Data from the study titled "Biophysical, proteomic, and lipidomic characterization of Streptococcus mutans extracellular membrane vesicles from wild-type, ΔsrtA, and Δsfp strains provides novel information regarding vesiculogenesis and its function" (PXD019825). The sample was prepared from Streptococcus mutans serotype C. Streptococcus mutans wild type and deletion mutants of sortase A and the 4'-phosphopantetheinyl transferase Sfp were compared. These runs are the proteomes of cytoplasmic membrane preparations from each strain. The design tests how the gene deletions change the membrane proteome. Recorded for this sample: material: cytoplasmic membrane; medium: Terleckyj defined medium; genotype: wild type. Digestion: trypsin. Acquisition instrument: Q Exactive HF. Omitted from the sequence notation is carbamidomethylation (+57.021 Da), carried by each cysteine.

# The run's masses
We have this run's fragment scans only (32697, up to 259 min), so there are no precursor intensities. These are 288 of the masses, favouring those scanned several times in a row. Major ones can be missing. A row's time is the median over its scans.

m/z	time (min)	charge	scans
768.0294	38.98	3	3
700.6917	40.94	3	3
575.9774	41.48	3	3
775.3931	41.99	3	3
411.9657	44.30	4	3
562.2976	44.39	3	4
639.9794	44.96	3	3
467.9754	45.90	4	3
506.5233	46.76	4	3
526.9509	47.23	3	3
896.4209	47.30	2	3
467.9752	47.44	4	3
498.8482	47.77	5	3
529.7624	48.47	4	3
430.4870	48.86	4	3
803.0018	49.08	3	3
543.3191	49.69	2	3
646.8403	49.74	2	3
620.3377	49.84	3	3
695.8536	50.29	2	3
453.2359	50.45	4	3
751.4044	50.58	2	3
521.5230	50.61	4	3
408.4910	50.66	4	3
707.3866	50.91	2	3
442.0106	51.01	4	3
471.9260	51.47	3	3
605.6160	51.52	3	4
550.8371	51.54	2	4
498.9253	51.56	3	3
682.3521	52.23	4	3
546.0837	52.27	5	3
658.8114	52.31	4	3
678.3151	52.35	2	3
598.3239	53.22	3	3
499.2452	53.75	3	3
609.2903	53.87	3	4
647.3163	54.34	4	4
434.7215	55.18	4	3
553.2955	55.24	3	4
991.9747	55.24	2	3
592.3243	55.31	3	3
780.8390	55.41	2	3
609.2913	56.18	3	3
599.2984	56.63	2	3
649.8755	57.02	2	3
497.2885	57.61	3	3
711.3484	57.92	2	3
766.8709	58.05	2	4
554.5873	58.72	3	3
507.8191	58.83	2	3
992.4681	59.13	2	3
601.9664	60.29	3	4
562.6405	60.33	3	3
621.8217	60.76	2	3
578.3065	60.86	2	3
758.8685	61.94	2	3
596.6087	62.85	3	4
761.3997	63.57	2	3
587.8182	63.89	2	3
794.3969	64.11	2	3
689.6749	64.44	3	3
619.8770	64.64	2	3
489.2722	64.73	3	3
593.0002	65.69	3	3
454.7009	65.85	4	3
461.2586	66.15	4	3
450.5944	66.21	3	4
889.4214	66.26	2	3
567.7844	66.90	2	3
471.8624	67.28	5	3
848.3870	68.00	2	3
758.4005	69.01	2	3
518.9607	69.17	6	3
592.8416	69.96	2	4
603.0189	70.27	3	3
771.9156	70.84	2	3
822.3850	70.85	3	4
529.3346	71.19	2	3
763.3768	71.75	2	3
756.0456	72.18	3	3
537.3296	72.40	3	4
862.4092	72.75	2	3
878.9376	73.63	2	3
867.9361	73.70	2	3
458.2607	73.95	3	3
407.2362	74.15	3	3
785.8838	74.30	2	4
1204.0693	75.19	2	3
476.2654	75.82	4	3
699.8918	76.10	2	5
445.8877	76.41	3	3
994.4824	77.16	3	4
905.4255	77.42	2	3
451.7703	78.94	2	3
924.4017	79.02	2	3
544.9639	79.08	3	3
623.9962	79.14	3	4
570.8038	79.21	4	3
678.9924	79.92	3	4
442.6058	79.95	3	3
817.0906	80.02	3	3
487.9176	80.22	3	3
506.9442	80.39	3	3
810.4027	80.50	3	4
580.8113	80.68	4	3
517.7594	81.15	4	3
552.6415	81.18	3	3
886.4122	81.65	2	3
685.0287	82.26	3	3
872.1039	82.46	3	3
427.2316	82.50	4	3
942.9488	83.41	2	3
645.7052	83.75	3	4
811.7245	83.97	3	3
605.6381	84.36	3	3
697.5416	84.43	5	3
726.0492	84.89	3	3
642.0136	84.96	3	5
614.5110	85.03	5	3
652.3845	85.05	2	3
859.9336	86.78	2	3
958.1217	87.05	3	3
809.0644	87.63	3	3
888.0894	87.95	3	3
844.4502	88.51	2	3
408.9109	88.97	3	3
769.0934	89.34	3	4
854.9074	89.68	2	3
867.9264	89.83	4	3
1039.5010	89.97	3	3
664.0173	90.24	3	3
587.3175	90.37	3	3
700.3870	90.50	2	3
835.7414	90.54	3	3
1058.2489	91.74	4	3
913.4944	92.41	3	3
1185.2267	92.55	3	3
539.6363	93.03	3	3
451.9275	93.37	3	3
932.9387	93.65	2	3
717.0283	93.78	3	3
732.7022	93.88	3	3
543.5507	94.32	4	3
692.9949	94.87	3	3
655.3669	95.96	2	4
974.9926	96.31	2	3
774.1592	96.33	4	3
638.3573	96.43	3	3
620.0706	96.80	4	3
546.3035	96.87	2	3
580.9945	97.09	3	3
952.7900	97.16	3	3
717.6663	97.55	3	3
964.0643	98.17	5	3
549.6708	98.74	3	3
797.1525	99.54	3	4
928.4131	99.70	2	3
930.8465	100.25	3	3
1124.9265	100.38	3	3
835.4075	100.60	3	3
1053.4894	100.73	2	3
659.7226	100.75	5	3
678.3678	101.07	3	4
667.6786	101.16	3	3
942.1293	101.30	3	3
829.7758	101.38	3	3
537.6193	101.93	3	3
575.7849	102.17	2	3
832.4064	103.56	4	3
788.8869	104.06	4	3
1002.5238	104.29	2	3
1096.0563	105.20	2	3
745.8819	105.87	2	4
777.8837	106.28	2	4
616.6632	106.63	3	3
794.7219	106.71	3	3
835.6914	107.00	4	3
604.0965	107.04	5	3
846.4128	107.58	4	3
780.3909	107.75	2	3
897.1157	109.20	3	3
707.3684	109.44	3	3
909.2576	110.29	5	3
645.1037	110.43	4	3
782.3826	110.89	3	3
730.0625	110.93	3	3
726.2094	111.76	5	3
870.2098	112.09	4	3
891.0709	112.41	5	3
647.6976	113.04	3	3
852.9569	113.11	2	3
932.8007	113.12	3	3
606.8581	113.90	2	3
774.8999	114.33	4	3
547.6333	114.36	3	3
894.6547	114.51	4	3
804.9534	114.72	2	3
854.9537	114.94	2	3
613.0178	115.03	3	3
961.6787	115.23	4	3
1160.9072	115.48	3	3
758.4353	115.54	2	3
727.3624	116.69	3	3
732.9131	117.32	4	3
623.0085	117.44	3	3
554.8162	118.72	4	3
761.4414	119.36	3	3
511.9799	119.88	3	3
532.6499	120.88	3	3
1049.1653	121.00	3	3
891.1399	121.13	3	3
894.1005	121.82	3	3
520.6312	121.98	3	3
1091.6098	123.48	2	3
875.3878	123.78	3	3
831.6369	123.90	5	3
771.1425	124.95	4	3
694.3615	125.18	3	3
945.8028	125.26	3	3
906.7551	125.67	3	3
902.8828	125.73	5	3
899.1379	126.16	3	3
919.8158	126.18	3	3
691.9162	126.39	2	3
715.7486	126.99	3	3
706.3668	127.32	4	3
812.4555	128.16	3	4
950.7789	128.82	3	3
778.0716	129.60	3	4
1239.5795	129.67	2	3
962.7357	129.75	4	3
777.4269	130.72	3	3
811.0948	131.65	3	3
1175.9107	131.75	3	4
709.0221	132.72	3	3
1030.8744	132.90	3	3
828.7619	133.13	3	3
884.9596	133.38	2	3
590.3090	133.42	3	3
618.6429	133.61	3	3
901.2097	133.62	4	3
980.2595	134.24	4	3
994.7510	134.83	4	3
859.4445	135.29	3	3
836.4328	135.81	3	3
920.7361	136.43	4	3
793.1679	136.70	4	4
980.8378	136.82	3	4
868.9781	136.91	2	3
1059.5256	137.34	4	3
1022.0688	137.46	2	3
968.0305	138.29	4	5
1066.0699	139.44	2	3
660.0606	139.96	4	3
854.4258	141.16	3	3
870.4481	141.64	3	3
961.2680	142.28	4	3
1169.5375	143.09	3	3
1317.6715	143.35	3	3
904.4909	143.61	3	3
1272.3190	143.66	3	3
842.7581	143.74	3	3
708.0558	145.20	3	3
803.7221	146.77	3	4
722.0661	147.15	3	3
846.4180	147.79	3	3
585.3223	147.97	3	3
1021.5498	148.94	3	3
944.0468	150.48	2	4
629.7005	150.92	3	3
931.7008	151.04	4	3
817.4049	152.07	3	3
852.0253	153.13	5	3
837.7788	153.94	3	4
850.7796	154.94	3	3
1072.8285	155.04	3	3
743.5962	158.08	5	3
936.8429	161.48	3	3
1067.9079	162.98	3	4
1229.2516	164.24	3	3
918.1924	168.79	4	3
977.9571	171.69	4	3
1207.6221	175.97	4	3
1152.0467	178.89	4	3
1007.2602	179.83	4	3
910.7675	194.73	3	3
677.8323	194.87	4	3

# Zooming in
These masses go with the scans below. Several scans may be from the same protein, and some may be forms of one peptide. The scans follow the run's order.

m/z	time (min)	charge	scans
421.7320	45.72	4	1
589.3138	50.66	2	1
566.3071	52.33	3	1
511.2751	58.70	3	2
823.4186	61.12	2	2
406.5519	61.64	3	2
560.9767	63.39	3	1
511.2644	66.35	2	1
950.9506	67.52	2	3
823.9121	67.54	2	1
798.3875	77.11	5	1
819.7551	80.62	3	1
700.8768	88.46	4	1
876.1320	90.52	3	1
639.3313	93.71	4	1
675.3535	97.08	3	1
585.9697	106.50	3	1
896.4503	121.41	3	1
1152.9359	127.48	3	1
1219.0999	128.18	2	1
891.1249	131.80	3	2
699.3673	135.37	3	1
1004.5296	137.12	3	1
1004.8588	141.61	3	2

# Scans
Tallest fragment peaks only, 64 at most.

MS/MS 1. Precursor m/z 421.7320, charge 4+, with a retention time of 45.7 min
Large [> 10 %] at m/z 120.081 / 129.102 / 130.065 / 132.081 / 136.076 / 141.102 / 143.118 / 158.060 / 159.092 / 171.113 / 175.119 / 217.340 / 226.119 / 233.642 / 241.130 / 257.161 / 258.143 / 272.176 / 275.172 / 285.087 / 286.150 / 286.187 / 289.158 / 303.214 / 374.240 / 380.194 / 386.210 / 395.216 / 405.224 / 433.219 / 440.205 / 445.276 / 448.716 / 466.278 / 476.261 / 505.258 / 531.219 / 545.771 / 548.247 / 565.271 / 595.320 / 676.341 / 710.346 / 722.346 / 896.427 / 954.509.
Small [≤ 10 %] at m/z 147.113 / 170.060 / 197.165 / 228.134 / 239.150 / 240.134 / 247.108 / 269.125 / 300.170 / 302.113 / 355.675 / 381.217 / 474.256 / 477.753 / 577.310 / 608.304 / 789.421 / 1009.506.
Best candidate: LEHIDKFADGIAVQK
Certainty: 0.90
Fragment annotation: y1-H2O (129.102) | immonium F (120.081) | y4 (445.276) | y2-NH3 (258.143) | y2-H2O (257.161) | y3 (374.240) | b3 (380.194) | y2 (275.172) | b8 (954.509) | b5 (608.304) | y1 (147.113) | b8^2 (477.753)

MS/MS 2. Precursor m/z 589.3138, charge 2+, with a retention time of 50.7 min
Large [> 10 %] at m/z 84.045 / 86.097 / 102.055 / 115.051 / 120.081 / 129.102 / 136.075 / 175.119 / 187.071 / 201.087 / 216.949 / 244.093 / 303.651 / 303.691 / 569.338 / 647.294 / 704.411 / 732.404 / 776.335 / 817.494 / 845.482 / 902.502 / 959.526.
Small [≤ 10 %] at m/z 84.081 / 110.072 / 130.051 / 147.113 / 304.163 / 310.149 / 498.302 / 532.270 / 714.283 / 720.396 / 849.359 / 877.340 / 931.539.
Best candidate: RVIEAYLGGEA
Certainty: 0.99
Fragment annotation: immonium L/I (86.097) | b6 (732.404) | immonium E (102.055) | b9 (959.526) | y2-H2O (201.087) | immonium Y (136.075) | a7 (817.494) | a6 (704.411) | immonium E-H2O (84.045) | b7 (845.482) | b8 (902.502) | b5 (569.338) | int(GE) (187.071) | int(GGE) (244.093) | int(GG) (115.051) | b4 (498.302)

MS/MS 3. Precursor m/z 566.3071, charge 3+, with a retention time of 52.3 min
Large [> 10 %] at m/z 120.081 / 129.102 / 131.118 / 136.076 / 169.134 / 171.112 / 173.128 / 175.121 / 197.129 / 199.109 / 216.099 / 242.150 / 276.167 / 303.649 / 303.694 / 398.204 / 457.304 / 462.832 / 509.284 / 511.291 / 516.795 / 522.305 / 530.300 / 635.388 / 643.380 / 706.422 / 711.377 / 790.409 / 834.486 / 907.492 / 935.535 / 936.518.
Best candidate: IPATIFM[Oxidation]PVTTPHQK
Certainty: 0.90
Fragment annotation: y6 (711.377) | y1-H2O (129.102) | y8 (907.492) | y4 (509.284) | b6 (643.380) | immonium F (120.081) | b7 (790.409)
Apparently also in the isolation window: VPTQAILAYR, 2+, precursor 566.33. Ions: b2 (197.129) | y4 (522.305) | y5 (635.388) | y6 (706.422) | y7 (834.486) | y8 (935.535)

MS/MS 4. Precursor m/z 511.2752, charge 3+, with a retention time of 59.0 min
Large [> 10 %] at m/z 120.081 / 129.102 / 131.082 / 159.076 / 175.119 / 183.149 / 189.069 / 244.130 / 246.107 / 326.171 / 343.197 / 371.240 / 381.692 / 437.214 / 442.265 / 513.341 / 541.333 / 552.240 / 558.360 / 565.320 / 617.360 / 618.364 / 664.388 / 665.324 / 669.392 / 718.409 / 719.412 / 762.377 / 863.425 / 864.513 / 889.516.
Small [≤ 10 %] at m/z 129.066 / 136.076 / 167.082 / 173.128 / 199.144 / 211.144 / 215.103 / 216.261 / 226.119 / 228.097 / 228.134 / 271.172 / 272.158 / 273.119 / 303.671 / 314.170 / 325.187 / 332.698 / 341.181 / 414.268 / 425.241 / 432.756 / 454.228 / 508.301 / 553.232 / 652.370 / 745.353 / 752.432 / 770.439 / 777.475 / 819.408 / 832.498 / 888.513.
Best candidate: KDVVVQTPLDFDR
Certainty: 0.99
Fragment annotation: y6 (762.377) | y4 (552.240) | y1 (175.119) | y5 (665.324) | y3 (437.214) | b5 (541.333) | b4 (442.265) | int(PL-CO) (183.149) | y6^2 (381.692) | b3 (343.197) | b6 (669.392) | b2 (244.130) | y7 (863.425) | immonium F (120.081) | b3-NH3 (326.171) | a5 (513.341) | int(DVV) (314.170) | int(DV) (215.103) | b6-NH3 (652.370) | a4 (414.268) | b7 (770.439) | int(VQ) (228.134) | b7-H2O (752.432) | b3-H2O (325.187) | int(VV) (199.144) | int(PL) (211.144) | b4-NH3 (425.241) | y6-NH3 (745.353) | b5^2 (271.172) | b2-H2O (226.119) | y2-NH3 (273.119)

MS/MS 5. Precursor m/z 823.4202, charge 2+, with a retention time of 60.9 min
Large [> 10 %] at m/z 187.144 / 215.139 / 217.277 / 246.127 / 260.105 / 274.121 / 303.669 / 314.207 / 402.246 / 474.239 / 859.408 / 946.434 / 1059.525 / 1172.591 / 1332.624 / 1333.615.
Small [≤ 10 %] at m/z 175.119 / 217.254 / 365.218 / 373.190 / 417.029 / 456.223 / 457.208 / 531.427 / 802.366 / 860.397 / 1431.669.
Best candidate: TIVCIISGGNNDINR
Certainty: 0.99
Fragment annotation: y9 (946.434) | y10 (1059.525) | a2 (187.144) | b2 (215.139) | y8 (859.408) | y3 (402.246) | y11 (1172.591) | int(VC) (260.105) | y12 (1332.624) | int(CI-CO) (246.127) | int(CI) (274.121) | b4 (474.239) | b3 (314.207) | int(IVC) (373.190) | y7 (802.366) | b4-H2O (456.223) | y1 (175.119)

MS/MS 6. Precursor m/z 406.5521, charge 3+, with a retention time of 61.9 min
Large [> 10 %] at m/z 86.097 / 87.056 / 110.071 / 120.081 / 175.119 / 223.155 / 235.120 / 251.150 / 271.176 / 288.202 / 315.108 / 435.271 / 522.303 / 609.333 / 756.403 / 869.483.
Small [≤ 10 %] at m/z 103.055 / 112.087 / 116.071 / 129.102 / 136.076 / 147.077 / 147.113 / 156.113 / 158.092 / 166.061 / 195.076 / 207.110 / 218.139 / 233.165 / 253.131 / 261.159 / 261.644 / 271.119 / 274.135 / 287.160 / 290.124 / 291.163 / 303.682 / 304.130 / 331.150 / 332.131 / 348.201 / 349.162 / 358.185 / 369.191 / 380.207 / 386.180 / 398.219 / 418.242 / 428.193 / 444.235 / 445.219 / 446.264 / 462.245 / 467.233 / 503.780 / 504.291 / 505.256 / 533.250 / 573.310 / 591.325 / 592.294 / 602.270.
Best candidate: NPHLFSSFLR
Certainty: 0.99
Fragment annotation: immonium F (120.081) | y2 (288.202) | y3 (435.271) | y4 (522.303) | y1 (175.119) | y5 (609.333) | int(PH) (235.120) | immonium L/I (86.097) | a1 (87.056) | immonium H (110.071) | int(HL) (251.150) | y7 (869.483) | int(HL-CO) (223.155) | y6 (756.403) | y2-NH3 (271.176) | b3-H2O (331.150) | b3 (349.162) | b4 (462.245) | int(LF-CO) (233.165) | b3-NH3 (332.131) | y1-NH3 (158.092) | int(PHL) (348.201) | b4-NH3 (445.219) | y5-H2O (591.325) | y4-H2O (504.291) | b4-H2O (444.235) | y8^2 (503.780) | int(HLF) (398.219) | y3^2 (218.139) | b2-NH3 (195.076) | y3-NH3 (418.242) | immonium R-NH3 (112.087) | int(LF) (261.159)

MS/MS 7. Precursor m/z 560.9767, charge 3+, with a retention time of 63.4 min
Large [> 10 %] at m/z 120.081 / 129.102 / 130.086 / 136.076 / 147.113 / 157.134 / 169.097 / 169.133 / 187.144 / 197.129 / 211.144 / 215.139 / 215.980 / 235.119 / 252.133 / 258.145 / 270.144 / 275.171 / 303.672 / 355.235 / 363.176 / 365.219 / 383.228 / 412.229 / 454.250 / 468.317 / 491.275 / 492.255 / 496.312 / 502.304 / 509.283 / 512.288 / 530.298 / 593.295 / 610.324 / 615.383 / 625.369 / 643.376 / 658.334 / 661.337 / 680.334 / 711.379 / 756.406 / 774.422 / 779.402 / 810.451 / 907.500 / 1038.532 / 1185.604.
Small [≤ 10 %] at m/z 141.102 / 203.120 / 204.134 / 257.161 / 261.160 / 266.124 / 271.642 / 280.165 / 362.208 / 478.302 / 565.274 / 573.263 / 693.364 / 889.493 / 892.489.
Compared with scan 3, this peptide measures about 15.99 Da lighter. Shared peaks include that scan's b6, y4, y6 and y8. Moved by the same mass: that scan's b7 to 774.422.
Best candidate: IPATIFMPVTTPHQK
Certainty: 0.98
Fragment annotation: y8 (907.500) | y4 (509.283) | y6 (711.379) | immonium F (120.081) | int(PV-CO) (169.133) | int(PATIF) (530.298) | int(PATIFM) (661.337) | b7 (774.422) | int(PH) (235.119) | y1-H2O (129.102) | b6 (643.376) | b4-H2O (365.219) | int(PAT-H2O) (252.133) | b4 (383.228) | y3 (412.229) | y7 (810.451) | int(PAT) (270.144) | b5 (496.312) | int(PV) (197.129) | y2 (275.171) | int(PHQ) (363.176) | y2-NH3 (258.145) | y8^2 (454.250) | y1-NH3 (130.086) | y1 (147.113) | int(TI) (215.139) | int(PA) (169.097) | b7-H2O (756.406) | y5 (610.324) | int(TI-CO) (187.144) | a6 (615.383) | y4-H2O (491.275) | a5 (468.317) | a4 (355.235) | b6-H2O (625.369) | y10 (1185.604) | y4-NH3 (492.255) | y5-NH3 (593.295) | y9 (1038.532) | b2 (211.144) | y2-H2O (257.161) | int(PA-CO) (141.102) | int(TIF) (362.208) | int(HQ) (266.124) | y6-H2O (693.364) | b5-H2O (478.302) | y8-H2O (889.493) | int(IF) (261.160)

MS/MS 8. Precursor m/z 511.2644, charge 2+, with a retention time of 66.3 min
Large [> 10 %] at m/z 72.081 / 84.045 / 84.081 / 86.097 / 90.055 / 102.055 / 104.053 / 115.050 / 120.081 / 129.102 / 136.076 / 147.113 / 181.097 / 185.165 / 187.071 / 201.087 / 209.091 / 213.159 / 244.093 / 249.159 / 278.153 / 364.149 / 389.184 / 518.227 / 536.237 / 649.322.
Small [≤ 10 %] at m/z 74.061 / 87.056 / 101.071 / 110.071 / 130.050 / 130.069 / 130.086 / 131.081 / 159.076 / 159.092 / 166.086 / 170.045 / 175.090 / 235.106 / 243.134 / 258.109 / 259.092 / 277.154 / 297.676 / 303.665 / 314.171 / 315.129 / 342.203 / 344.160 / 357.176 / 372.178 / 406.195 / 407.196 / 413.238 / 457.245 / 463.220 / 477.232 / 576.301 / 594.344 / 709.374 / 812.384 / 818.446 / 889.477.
Relative to scan 2, the neutral mass is about 156.10 Da lighter. Moved by the same mass: that scan's b4 to 342.203 (b3 here), b5 to 413.238 (b4 here), b6 to 576.301 (b5 here).
Best candidate: VIEAYLGGEA
Certainty: 0.99
Fragment annotation: immonium Y (136.076) | immonium L/I (86.097) | immonium E (102.055) | immonium V (72.081) | a2 (185.165) | y2-H2O (201.087) | immonium E-H2O (84.045) | y1 (90.055) | b2 (213.159) | int(GGE) (244.093) | int(EAY) (364.149) | b4 (413.238) | b5 (576.301) | b3 (342.203) | int(IEA) (314.171) | int(IEAY) (477.232) | int(LGGE) (357.176) | y4-H2O (315.129) | y3-H2O (258.109)

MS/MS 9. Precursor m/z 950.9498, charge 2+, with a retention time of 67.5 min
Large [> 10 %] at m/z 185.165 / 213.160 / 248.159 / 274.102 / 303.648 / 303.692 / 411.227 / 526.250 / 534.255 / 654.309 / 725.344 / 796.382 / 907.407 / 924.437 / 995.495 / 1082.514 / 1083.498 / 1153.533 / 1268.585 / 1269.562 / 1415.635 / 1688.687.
Best candidate: LVGDTFDASAQAAQDYTK
Certainty: 0.99
Fragment annotation: a2 (185.165) | y10 (1082.514) | y12 (1268.585) | y9 (995.495) | y6 (725.344) | y7 (796.382) | y11 (1153.533) | y8 (924.437) | b2 (213.160) | y13 (1415.635) | y3 (411.227) | y5 (654.309) | int(GDT) (274.102) | y4 (526.250) | y2 (248.159) | y8-NH3 (907.407)

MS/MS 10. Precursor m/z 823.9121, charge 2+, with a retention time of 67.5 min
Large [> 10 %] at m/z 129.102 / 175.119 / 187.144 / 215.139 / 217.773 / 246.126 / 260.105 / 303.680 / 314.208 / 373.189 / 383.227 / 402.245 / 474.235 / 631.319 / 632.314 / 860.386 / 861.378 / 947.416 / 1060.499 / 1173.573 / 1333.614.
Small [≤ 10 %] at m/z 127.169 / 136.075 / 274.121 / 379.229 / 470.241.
Relative to scan 5, the neutral mass is about 0.98 Da heavier. The peaks in common include that scan's b2, b3, b4, y1 and y3. Moved by the same mass: that scan's y8 to 860.386, y9 to 947.416, y10 to 1060.499, y12 to 1333.614.
Best candidate: TIVCIISGGN[Deamidated]NDINR
Certainty: 0.90
Alternative assignments: TIVCIISGGNN[Deamidated]DINR - 0.05
The site of the modification is ambiguous.
Fragment annotation under the best match: y9 (947.416) | a2 (187.144) | y10 (1060.499) | b2 (215.139) | y5 (631.319) | y8 (860.386) | int(VC) (260.105) | y3 (402.245) | b4 (474.235) | int(CI-CO) (246.126) | b3 (314.208) | y12 (1333.614) | int(IVC) (373.189) | y1 (175.119) | int(CI) (274.121)

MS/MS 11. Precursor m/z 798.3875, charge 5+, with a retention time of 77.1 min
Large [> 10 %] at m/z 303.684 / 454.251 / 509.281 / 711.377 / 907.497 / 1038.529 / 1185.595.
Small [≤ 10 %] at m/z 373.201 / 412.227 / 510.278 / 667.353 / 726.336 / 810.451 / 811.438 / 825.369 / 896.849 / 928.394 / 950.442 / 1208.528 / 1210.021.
Best candidate: GVVCASAGNHAQGVAYTCNEMKIPATIFMPVTTPHQK with an M+2 precursor
Certainty: 0.20
Alternative assignments: GVVCASAGN[Deamidated]HAQGVAYTCNEMKIPATIFMPVTTPHQK with an M+1 precursor - 0.20; GVVCASAGNHAQGVAYTCN[Deamidated]EMKIPATIFMPVTTPHQK with an M+1 precursor - 0.20
Either deamidation, or the instrument picked a heavier isotope.
Fragment annotation under the best match: y8 (907.497) | y4 (509.281) | y6 (711.377) | y8^2 (454.251) | y10 (1185.595) | y9 (1038.529) | y7 (810.451) | y3 (412.227)

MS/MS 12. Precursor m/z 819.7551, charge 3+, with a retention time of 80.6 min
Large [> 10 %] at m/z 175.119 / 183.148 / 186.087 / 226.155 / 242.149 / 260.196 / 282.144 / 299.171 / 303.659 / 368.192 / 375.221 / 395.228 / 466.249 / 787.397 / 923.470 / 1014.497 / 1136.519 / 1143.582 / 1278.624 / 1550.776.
Best candidate: QGIIAEPAGAASIAALEEM[Oxidation]KDDIK
Certainty: 0.90
Fragment annotation: b3 (299.171) | y18^2 (923.470) | b2 (186.087) | y11 (1278.624) | int(PAGAA) (368.192) | b3-NH3 (282.144) | y2 (260.196) | y10-CH4SO (1143.582) | y20-H2O^2 (1014.497) | b4-NH3 (395.228) | y3 (375.221)

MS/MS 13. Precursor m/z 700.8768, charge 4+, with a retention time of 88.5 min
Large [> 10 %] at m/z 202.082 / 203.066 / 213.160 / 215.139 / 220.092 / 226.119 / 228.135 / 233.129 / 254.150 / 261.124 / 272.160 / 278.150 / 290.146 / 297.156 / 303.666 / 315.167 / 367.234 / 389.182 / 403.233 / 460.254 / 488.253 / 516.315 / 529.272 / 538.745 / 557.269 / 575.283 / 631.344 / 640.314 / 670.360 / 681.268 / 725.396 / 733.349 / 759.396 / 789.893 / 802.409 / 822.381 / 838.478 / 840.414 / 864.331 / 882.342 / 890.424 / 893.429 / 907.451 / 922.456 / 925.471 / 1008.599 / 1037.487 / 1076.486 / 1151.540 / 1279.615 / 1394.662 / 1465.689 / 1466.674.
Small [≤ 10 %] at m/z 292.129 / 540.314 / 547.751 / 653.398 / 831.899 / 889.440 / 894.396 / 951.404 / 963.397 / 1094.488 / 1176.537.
Best candidate: ANKGTGPVLIGITLADKNDYQDLIDR
Certainty: 0.99
Fragment annotation: y16^2 (925.471) | b9 (838.478) | y9 (1151.540) | y4 (516.315) | int(VL) (213.160) | y5 (631.344) | y6 (759.396) | b8 (725.396) | y12^2 (733.349) | y14^2 (840.414) | y7 (922.456) | y8 (1037.487) | y12 (1465.689) | y13^2 (789.893) | b11 (1008.599) | y11 (1394.662) | int(GIT) (272.160) | y3 (403.233) | y10 (1279.615) | y2 (290.146) | int(GPV) (254.150) | int(GPVL) (367.234) | int(IT) (215.139) | y10^2 (640.314) | int(ADK) (315.167) | b3-NH3 (297.156) | b6 (529.272) | y14-NH3^2 (831.899) | int(YQ) (292.129)

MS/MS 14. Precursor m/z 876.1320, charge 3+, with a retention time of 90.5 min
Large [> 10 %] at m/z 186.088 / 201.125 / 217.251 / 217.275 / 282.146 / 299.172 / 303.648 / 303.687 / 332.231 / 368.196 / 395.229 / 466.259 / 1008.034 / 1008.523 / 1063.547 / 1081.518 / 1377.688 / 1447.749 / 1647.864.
Compared with scan 12, the neutral mass is about 169.13 Da heavier. Shared peaks include scan 12's b2 and b3. Moved by the same mass, divided by the ion's charge: that scan's y11 to 1447.749 (y13 here), y18^2 to 1008.034 (y20^2 here).
Best candidate: QGIIAEPAGAASIAALEEMKDDIKGK
Certainty: 0.90
Fragment annotation: b3 (299.172) | y20^2 (1008.034) | b2 (186.088) | y13 (1447.749) | b4-NH3 (395.229) | b3-NH3 (282.146) | y15 (1647.864) | int(SI) (201.125) | y9 (1063.547) | y3 (332.231) | int(PAGAA) (368.196)

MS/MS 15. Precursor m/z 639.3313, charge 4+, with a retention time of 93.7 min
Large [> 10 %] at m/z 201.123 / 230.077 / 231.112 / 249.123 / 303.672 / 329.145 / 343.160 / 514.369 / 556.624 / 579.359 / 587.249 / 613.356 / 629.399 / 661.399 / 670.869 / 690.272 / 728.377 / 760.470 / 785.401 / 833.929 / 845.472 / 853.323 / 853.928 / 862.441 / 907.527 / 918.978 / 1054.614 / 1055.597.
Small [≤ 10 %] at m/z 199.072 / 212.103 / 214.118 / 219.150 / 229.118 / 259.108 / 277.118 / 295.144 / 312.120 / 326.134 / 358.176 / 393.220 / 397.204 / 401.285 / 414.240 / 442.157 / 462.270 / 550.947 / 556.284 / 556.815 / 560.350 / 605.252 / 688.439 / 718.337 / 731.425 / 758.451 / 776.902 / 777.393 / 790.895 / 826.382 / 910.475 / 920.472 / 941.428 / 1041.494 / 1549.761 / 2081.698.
Best candidate: EFVNDILGPNDDITRFEYIKR
Certainty: 0.99
Fragment annotation: y14^2 (862.441) | y13^2 (833.929) | y15^2 (918.978) | a2 (249.123) | y12^2 (785.401) | y11^2 (728.377) | int(VND) (329.145) | y10^2 (670.869) | int(DI-CO) (201.123) | y9^2 (613.356) | int(ND) (230.077) | int(NDI) (343.160) | b5-H2O (587.249) | y4 (579.359) | y14-NH3^2 (853.928) | b2 (277.118) | b5 (605.252) | int(PNDD) (442.157) | y8^2 (556.815) | int(DI) (229.118) | int(VN) (214.118) | b3-H2O (358.176) | b2-H2O (259.108) | y12-NH3^2 (776.902) | y13^3 (556.284) | int(PN) (212.103) | y15-NH3^2 (910.475) | b6 (718.337)

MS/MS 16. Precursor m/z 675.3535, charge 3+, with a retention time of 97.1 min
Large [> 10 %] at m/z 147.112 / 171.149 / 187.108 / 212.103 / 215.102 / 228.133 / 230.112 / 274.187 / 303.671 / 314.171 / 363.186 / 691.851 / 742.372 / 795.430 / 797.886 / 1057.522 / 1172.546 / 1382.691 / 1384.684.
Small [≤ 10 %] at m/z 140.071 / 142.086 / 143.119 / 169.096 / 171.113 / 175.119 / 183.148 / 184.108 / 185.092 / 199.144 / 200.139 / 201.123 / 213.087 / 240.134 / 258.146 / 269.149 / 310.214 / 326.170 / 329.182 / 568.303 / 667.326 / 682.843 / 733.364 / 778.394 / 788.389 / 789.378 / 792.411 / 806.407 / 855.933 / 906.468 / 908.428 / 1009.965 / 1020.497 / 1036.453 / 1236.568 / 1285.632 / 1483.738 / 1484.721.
Best candidate: DVVVQTPLDFDRYLSEK
Certainty: 0.90
Fragment annotation: a2 (187.108) | b2 (215.102) | y11 (1382.691) | b3 (314.171) | y11^2 (691.851) | int(VV-CO) (171.149) | y12^2 (742.372) | int(VQ) (228.133) | y3 (363.186) | y13-NH3^2 (797.886) | y9 (1172.546) | y1 (147.112) | y8 (1057.522) | int(QT) (230.112) | int(QT-H2O) (212.103) | y6 (795.430) | int(PLD) (326.170) | y12 (1483.738) | y14^2 (855.933) | int(VV) (199.144) | y10 (1285.632) | y2-H2O (258.146) | int(VQT) (329.182) | y12-H2O^2 (733.364) | int(VQ-CO) (200.139) | y13^2 (806.407) | y11-H2O^2 (682.843) | int(LS) (201.123)

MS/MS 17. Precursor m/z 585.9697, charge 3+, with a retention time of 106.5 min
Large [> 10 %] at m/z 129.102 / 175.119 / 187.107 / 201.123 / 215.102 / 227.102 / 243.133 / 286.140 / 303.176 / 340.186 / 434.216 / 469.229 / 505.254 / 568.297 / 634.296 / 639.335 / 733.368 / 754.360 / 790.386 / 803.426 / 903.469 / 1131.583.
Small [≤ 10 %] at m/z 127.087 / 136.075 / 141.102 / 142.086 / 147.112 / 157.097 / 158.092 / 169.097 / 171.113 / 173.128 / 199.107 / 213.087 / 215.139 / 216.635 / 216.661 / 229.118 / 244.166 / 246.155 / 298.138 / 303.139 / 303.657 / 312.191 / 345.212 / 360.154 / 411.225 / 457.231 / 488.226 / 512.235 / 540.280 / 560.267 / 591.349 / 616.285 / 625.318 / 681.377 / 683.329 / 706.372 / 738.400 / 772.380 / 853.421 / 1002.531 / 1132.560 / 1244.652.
Best candidate: DVAPEIEVIGVEAMGAR
Certainty: 0.99
Fragment annotation: y8 (790.386) | a2 (187.107) | y6 (634.296) | b2 (215.102) | y5 (505.254) | int(PE) (227.102) | y9 (903.469) | int(PEIE) (469.229) | y3 (303.176) | int(GV-CO) (129.102) | int(PEI) (340.186) | y4 (434.216) | y7 (733.368) | int(PEIEV) (568.297) | y11 (1131.583) | y1 (175.119) | int(EI) (243.133) | b3 (286.140) | b7 (754.360) | int(EV-CO) (201.123) | int(PE-CO) (199.107) | y12 (1244.652) | int(AP) (169.097) | y10 (1002.531) | b8 (853.421) | int(APE) (298.138) | int(EI-CO) (215.139) | int(VA) (171.113) | b6 (625.318) | int(EV) (229.118) | int(GV) (157.097) | y1-NH3 (158.092) | b5 (512.235) | int(PEIEVI) (681.377) | y6-H2O (616.285) | int(AP-CO) (141.102) | y5-NH3 (488.226) | y2 (246.155) | int(APEI) (411.225) | y8-H2O (772.380)
Apparently also in the isolation window: DVLELSLGQPDFVTPK, 3+, precursor 586.65. Ions: y1 (147.112) | y2 (244.166) | y3 (345.212) | b4 (457.231) | y5 (591.349) | y6 (706.372) | y7 (803.426)

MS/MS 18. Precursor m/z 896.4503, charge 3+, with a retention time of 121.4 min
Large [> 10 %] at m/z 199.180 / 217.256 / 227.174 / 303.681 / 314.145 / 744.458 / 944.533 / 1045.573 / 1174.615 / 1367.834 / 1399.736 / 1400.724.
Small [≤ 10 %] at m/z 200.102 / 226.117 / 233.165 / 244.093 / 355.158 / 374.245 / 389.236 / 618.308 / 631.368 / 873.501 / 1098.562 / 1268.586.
Best candidate: ILFLDEPAAGM[Oxidation]NPQETAELTELIR
Certainty: 0.90
Fragment annotation: y9 (1045.573) | y10 (1174.615) | y8 (944.533) | y12 (1399.736) | b2 (227.174) | y6 (744.458) | a2 (199.180) | y7 (873.501) | b3 (374.245) | int(AAG) (200.102) | int(PQE) (355.158) | y5 (631.368)

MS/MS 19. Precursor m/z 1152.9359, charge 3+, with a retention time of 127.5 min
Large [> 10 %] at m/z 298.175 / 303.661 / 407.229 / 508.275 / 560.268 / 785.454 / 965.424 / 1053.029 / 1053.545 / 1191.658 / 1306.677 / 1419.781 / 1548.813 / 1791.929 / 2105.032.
Best candidate: TTLFNLLTGVYEPSEGSVELDGTLLNGKTPYK
Certainty: 0.90
Fragment annotation: y20^2 (1053.029) | y11 (1191.658) | y20 (2105.032) | b3-H2O (298.175) | y12 (1306.677) | y14 (1548.813) | y3 (407.229) | y4 (508.275) | y17 (1791.929) | y13 (1419.781) | b7-H2O (785.454) | b5-NH3 (560.268)

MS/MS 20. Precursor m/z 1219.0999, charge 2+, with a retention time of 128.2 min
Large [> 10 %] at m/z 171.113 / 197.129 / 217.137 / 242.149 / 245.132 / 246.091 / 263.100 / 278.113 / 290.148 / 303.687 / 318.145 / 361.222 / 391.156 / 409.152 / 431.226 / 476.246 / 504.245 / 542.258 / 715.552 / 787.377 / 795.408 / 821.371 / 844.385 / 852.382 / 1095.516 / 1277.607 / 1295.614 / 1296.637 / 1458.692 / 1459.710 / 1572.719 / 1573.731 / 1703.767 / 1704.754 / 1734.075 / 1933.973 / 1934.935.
Best candidate: LGAFDPGYINLHGNESLYNMLV
Certainty: 0.60
Fragment annotation: b2 (171.113) | b3 (242.149) | b5 (504.245) | int(YNM) (409.152) | b8 (821.371) | int(PGYI) (431.226) | b20-NH3^2 (1095.516) | y17 (1933.973) | int(PGY) (318.145) | y4 (476.246)

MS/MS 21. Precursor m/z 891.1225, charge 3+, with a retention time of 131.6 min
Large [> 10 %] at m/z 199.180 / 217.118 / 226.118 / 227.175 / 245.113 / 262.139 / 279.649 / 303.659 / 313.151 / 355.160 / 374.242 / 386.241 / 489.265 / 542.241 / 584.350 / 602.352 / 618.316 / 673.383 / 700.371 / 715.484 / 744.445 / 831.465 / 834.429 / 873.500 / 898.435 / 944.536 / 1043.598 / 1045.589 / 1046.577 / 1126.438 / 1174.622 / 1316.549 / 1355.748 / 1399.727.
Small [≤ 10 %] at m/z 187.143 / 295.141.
Relative to scan 18, the neutral mass is about 15.98 Da lighter. Shared peaks include that scan's b2, b3, y7, y8, y9, y10 and y12.
Best candidate: ILFLDEPAAGMNPQETAELTELIR
Certainty: 0.90
Fragment annotation: y8 (944.536) | y9 (1045.589) | y10 (1174.622) | y7 (873.500) | y12 (1399.727) | int(LFLD) (489.265) | b2 (227.175) | int(PQE) (355.160) | a2 (199.180) | int(PAAGMN) (542.241) | b5 (602.352) | b3 (374.242) | y12^2 (700.371)

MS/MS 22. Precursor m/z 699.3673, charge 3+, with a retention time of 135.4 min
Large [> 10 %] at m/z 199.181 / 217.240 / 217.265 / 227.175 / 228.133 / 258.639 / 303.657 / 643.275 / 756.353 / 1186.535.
Best candidate: LIGVDEGLISETLIDMYSK
Certainty: 0.60
Fragment annotation: y6 (756.353) | a2 (199.181) | y5 (643.275) | b2 (227.175)

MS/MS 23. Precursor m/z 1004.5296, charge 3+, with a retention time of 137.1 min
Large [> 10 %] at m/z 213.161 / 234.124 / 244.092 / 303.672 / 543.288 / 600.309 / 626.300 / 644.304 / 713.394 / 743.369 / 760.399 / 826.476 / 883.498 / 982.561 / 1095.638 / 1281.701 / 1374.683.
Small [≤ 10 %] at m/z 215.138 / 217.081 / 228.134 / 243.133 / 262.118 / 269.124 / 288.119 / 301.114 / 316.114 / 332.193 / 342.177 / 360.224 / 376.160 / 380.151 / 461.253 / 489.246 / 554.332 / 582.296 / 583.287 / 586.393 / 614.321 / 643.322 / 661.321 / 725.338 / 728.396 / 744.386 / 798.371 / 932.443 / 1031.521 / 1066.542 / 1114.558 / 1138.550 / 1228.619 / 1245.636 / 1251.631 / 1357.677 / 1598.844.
Best candidate: NFGGLTAVGDVTLELNEGELVGLIGPNGAGK
Certainty: 0.99
Fragment annotation: y7 (600.309) | y10 (883.498) | y8 (713.394) | y6 (543.288) | y11 (982.561) | y14 (1281.701) | b8-NH3 (743.369) | b8 (760.399) | y9 (826.476) | int(LV) (213.161) | int(NE) (244.092) | y12 (1095.638) | b14 (1374.683) | b7-NH3 (644.304) | a2 (234.124) | b2 (262.118) | y7-NH3 (583.287) | b11 (1031.521) | b4 (376.160) | a5 (461.253) | int(GPN) (269.124) | int(LT) (215.138) | b10 (932.443) | b13-NH3 (1228.619) | b7 (661.321) | y4 (332.193) | b7-H2O (643.322) | b14-NH3 (1357.677) | b12-H2O (1114.558) | b13 (1245.636) | int(LN) (228.134) | int(NEG) (301.114) | int(LE) (243.133) | int(EGE) (316.114) | b5 (489.246)

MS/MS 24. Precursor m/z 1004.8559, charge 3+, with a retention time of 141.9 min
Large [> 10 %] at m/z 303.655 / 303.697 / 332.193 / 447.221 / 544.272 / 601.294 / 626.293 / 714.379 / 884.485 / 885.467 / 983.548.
Compared with scan 23, the neutral mass is about 0.98 Da heavier. The peaks in common include that scan's y4. Shifted by that mass: that scan's y6 to 544.272, y7 to 601.294, y8 to 714.379, y10 to 884.485, y11 to 983.548.
Best candidate: NFGGLTAVGDVTLELNEGELVGLIGPN[Deamidated]GAGK
Certainty: 0.60
Fragment annotation: y7 (601.294) | y10 (884.485) | y8 (714.379) | y6 (544.272) | y11 (983.548) | y4 (332.193) | y5 (447.221)

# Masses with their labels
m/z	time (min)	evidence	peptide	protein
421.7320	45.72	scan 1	LEHIDKFADGIAVQK	ilvA
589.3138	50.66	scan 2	RVIEAYLGGEA	ABC transporter ATP-binding protein (A0AAX1K376)
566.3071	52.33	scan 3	IPATIFM[Oxidation]PVTTPHQK	ilvA
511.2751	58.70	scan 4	KDVVVQTPLDFDR	ilvA
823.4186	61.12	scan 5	TIVCIISGGNNDINR	ilvA
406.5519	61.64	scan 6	NPHLFSSFLR	ABC transporter ATP-binding protein (A0AAX1K376)
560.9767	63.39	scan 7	IPATIFMPVTTPHQK	ilvA
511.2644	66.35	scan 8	VIEAYLGGEA	ABC transporter ATP-binding protein (A0AAX1K376)
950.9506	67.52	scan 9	LVGDTFDASAQAAQDYTK	ilvA
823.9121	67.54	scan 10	TIVCIISGGN[Deamidated]NDINR (site uncertain)	ilvA
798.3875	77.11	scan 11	GVVCASAGNHAQGVAYTCNEMKIPATIFMPVTTPHQK with an M+2 precursor (only a guess)	ilvA, if the peptide is right
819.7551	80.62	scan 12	QGIIAEPAGAASIAALEEM[Oxidation]KDDIK	ilvA
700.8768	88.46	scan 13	ANKGTGPVLIGITLADKNDYQDLIDR	ilvA
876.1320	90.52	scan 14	QGIIAEPAGAASIAALEEMKDDIKGK	ilvA
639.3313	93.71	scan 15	EFVNDILGPNDDITRFEYIKR	ilvA
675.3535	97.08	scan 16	DVVVQTPLDFDRYLSEK	ilvA
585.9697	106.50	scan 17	DVAPEIEVIGVEAMGAR	ilvA
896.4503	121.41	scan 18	ILFLDEPAAGM[Oxidation]NPQETAELTELIR	ABC transporter ATP-binding protein (A0AAX1K376)
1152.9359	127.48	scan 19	TTLFNLLTGVYEPSEGSVELDGTLLNGKTPYK	ABC transporter ATP-binding protein (A0AAX1K376)
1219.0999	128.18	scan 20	LGAFDPGYINLHGNESLYNMLV (uncertain)	ilvA, if the peptide is right
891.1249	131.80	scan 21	ILFLDEPAAGMNPQETAELTELIR	ABC transporter ATP-binding protein (A0AAX1K376)
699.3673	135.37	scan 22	LIGVDEGLISETLIDMYSK (uncertain)	ilvA, if the peptide is right
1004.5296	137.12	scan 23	NFGGLTAVGDVTLELNEGELVGLIGPNGAGK	ABC transporter ATP-binding protein (A0AAX1K376)
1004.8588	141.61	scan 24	NFGGLTAVGDVTLELNEGELVGLIGPN[Deamidated]GAGK (uncertain)	ABC transporter ATP-binding protein (A0AAX1K376), if the peptide is right

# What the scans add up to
- Scans 1, 3, 4, 5, 7, 9, 10, 12, 13, 14, 15, 16 and 17: 11 peptides of L-threonine dehydratase (ilvA, A0AAX1K1M0). These scans cover residues 15-32, 92-106, 122-139, 198-214, 228-242, 277-317 and 348-394 of its 416 residues. Scans 11, 20 and 22 may belong here too.
- Scans 2, 6, 8, 18, 19, 21 and 23: 6 peptides of ABC transporter ATP-binding protein (IGS65_000435, A0AAX1K376). These scans cover residues 12-74, 108-117, 172-195 and 244-254 of its 254 residues. Scan 24 may belong here too.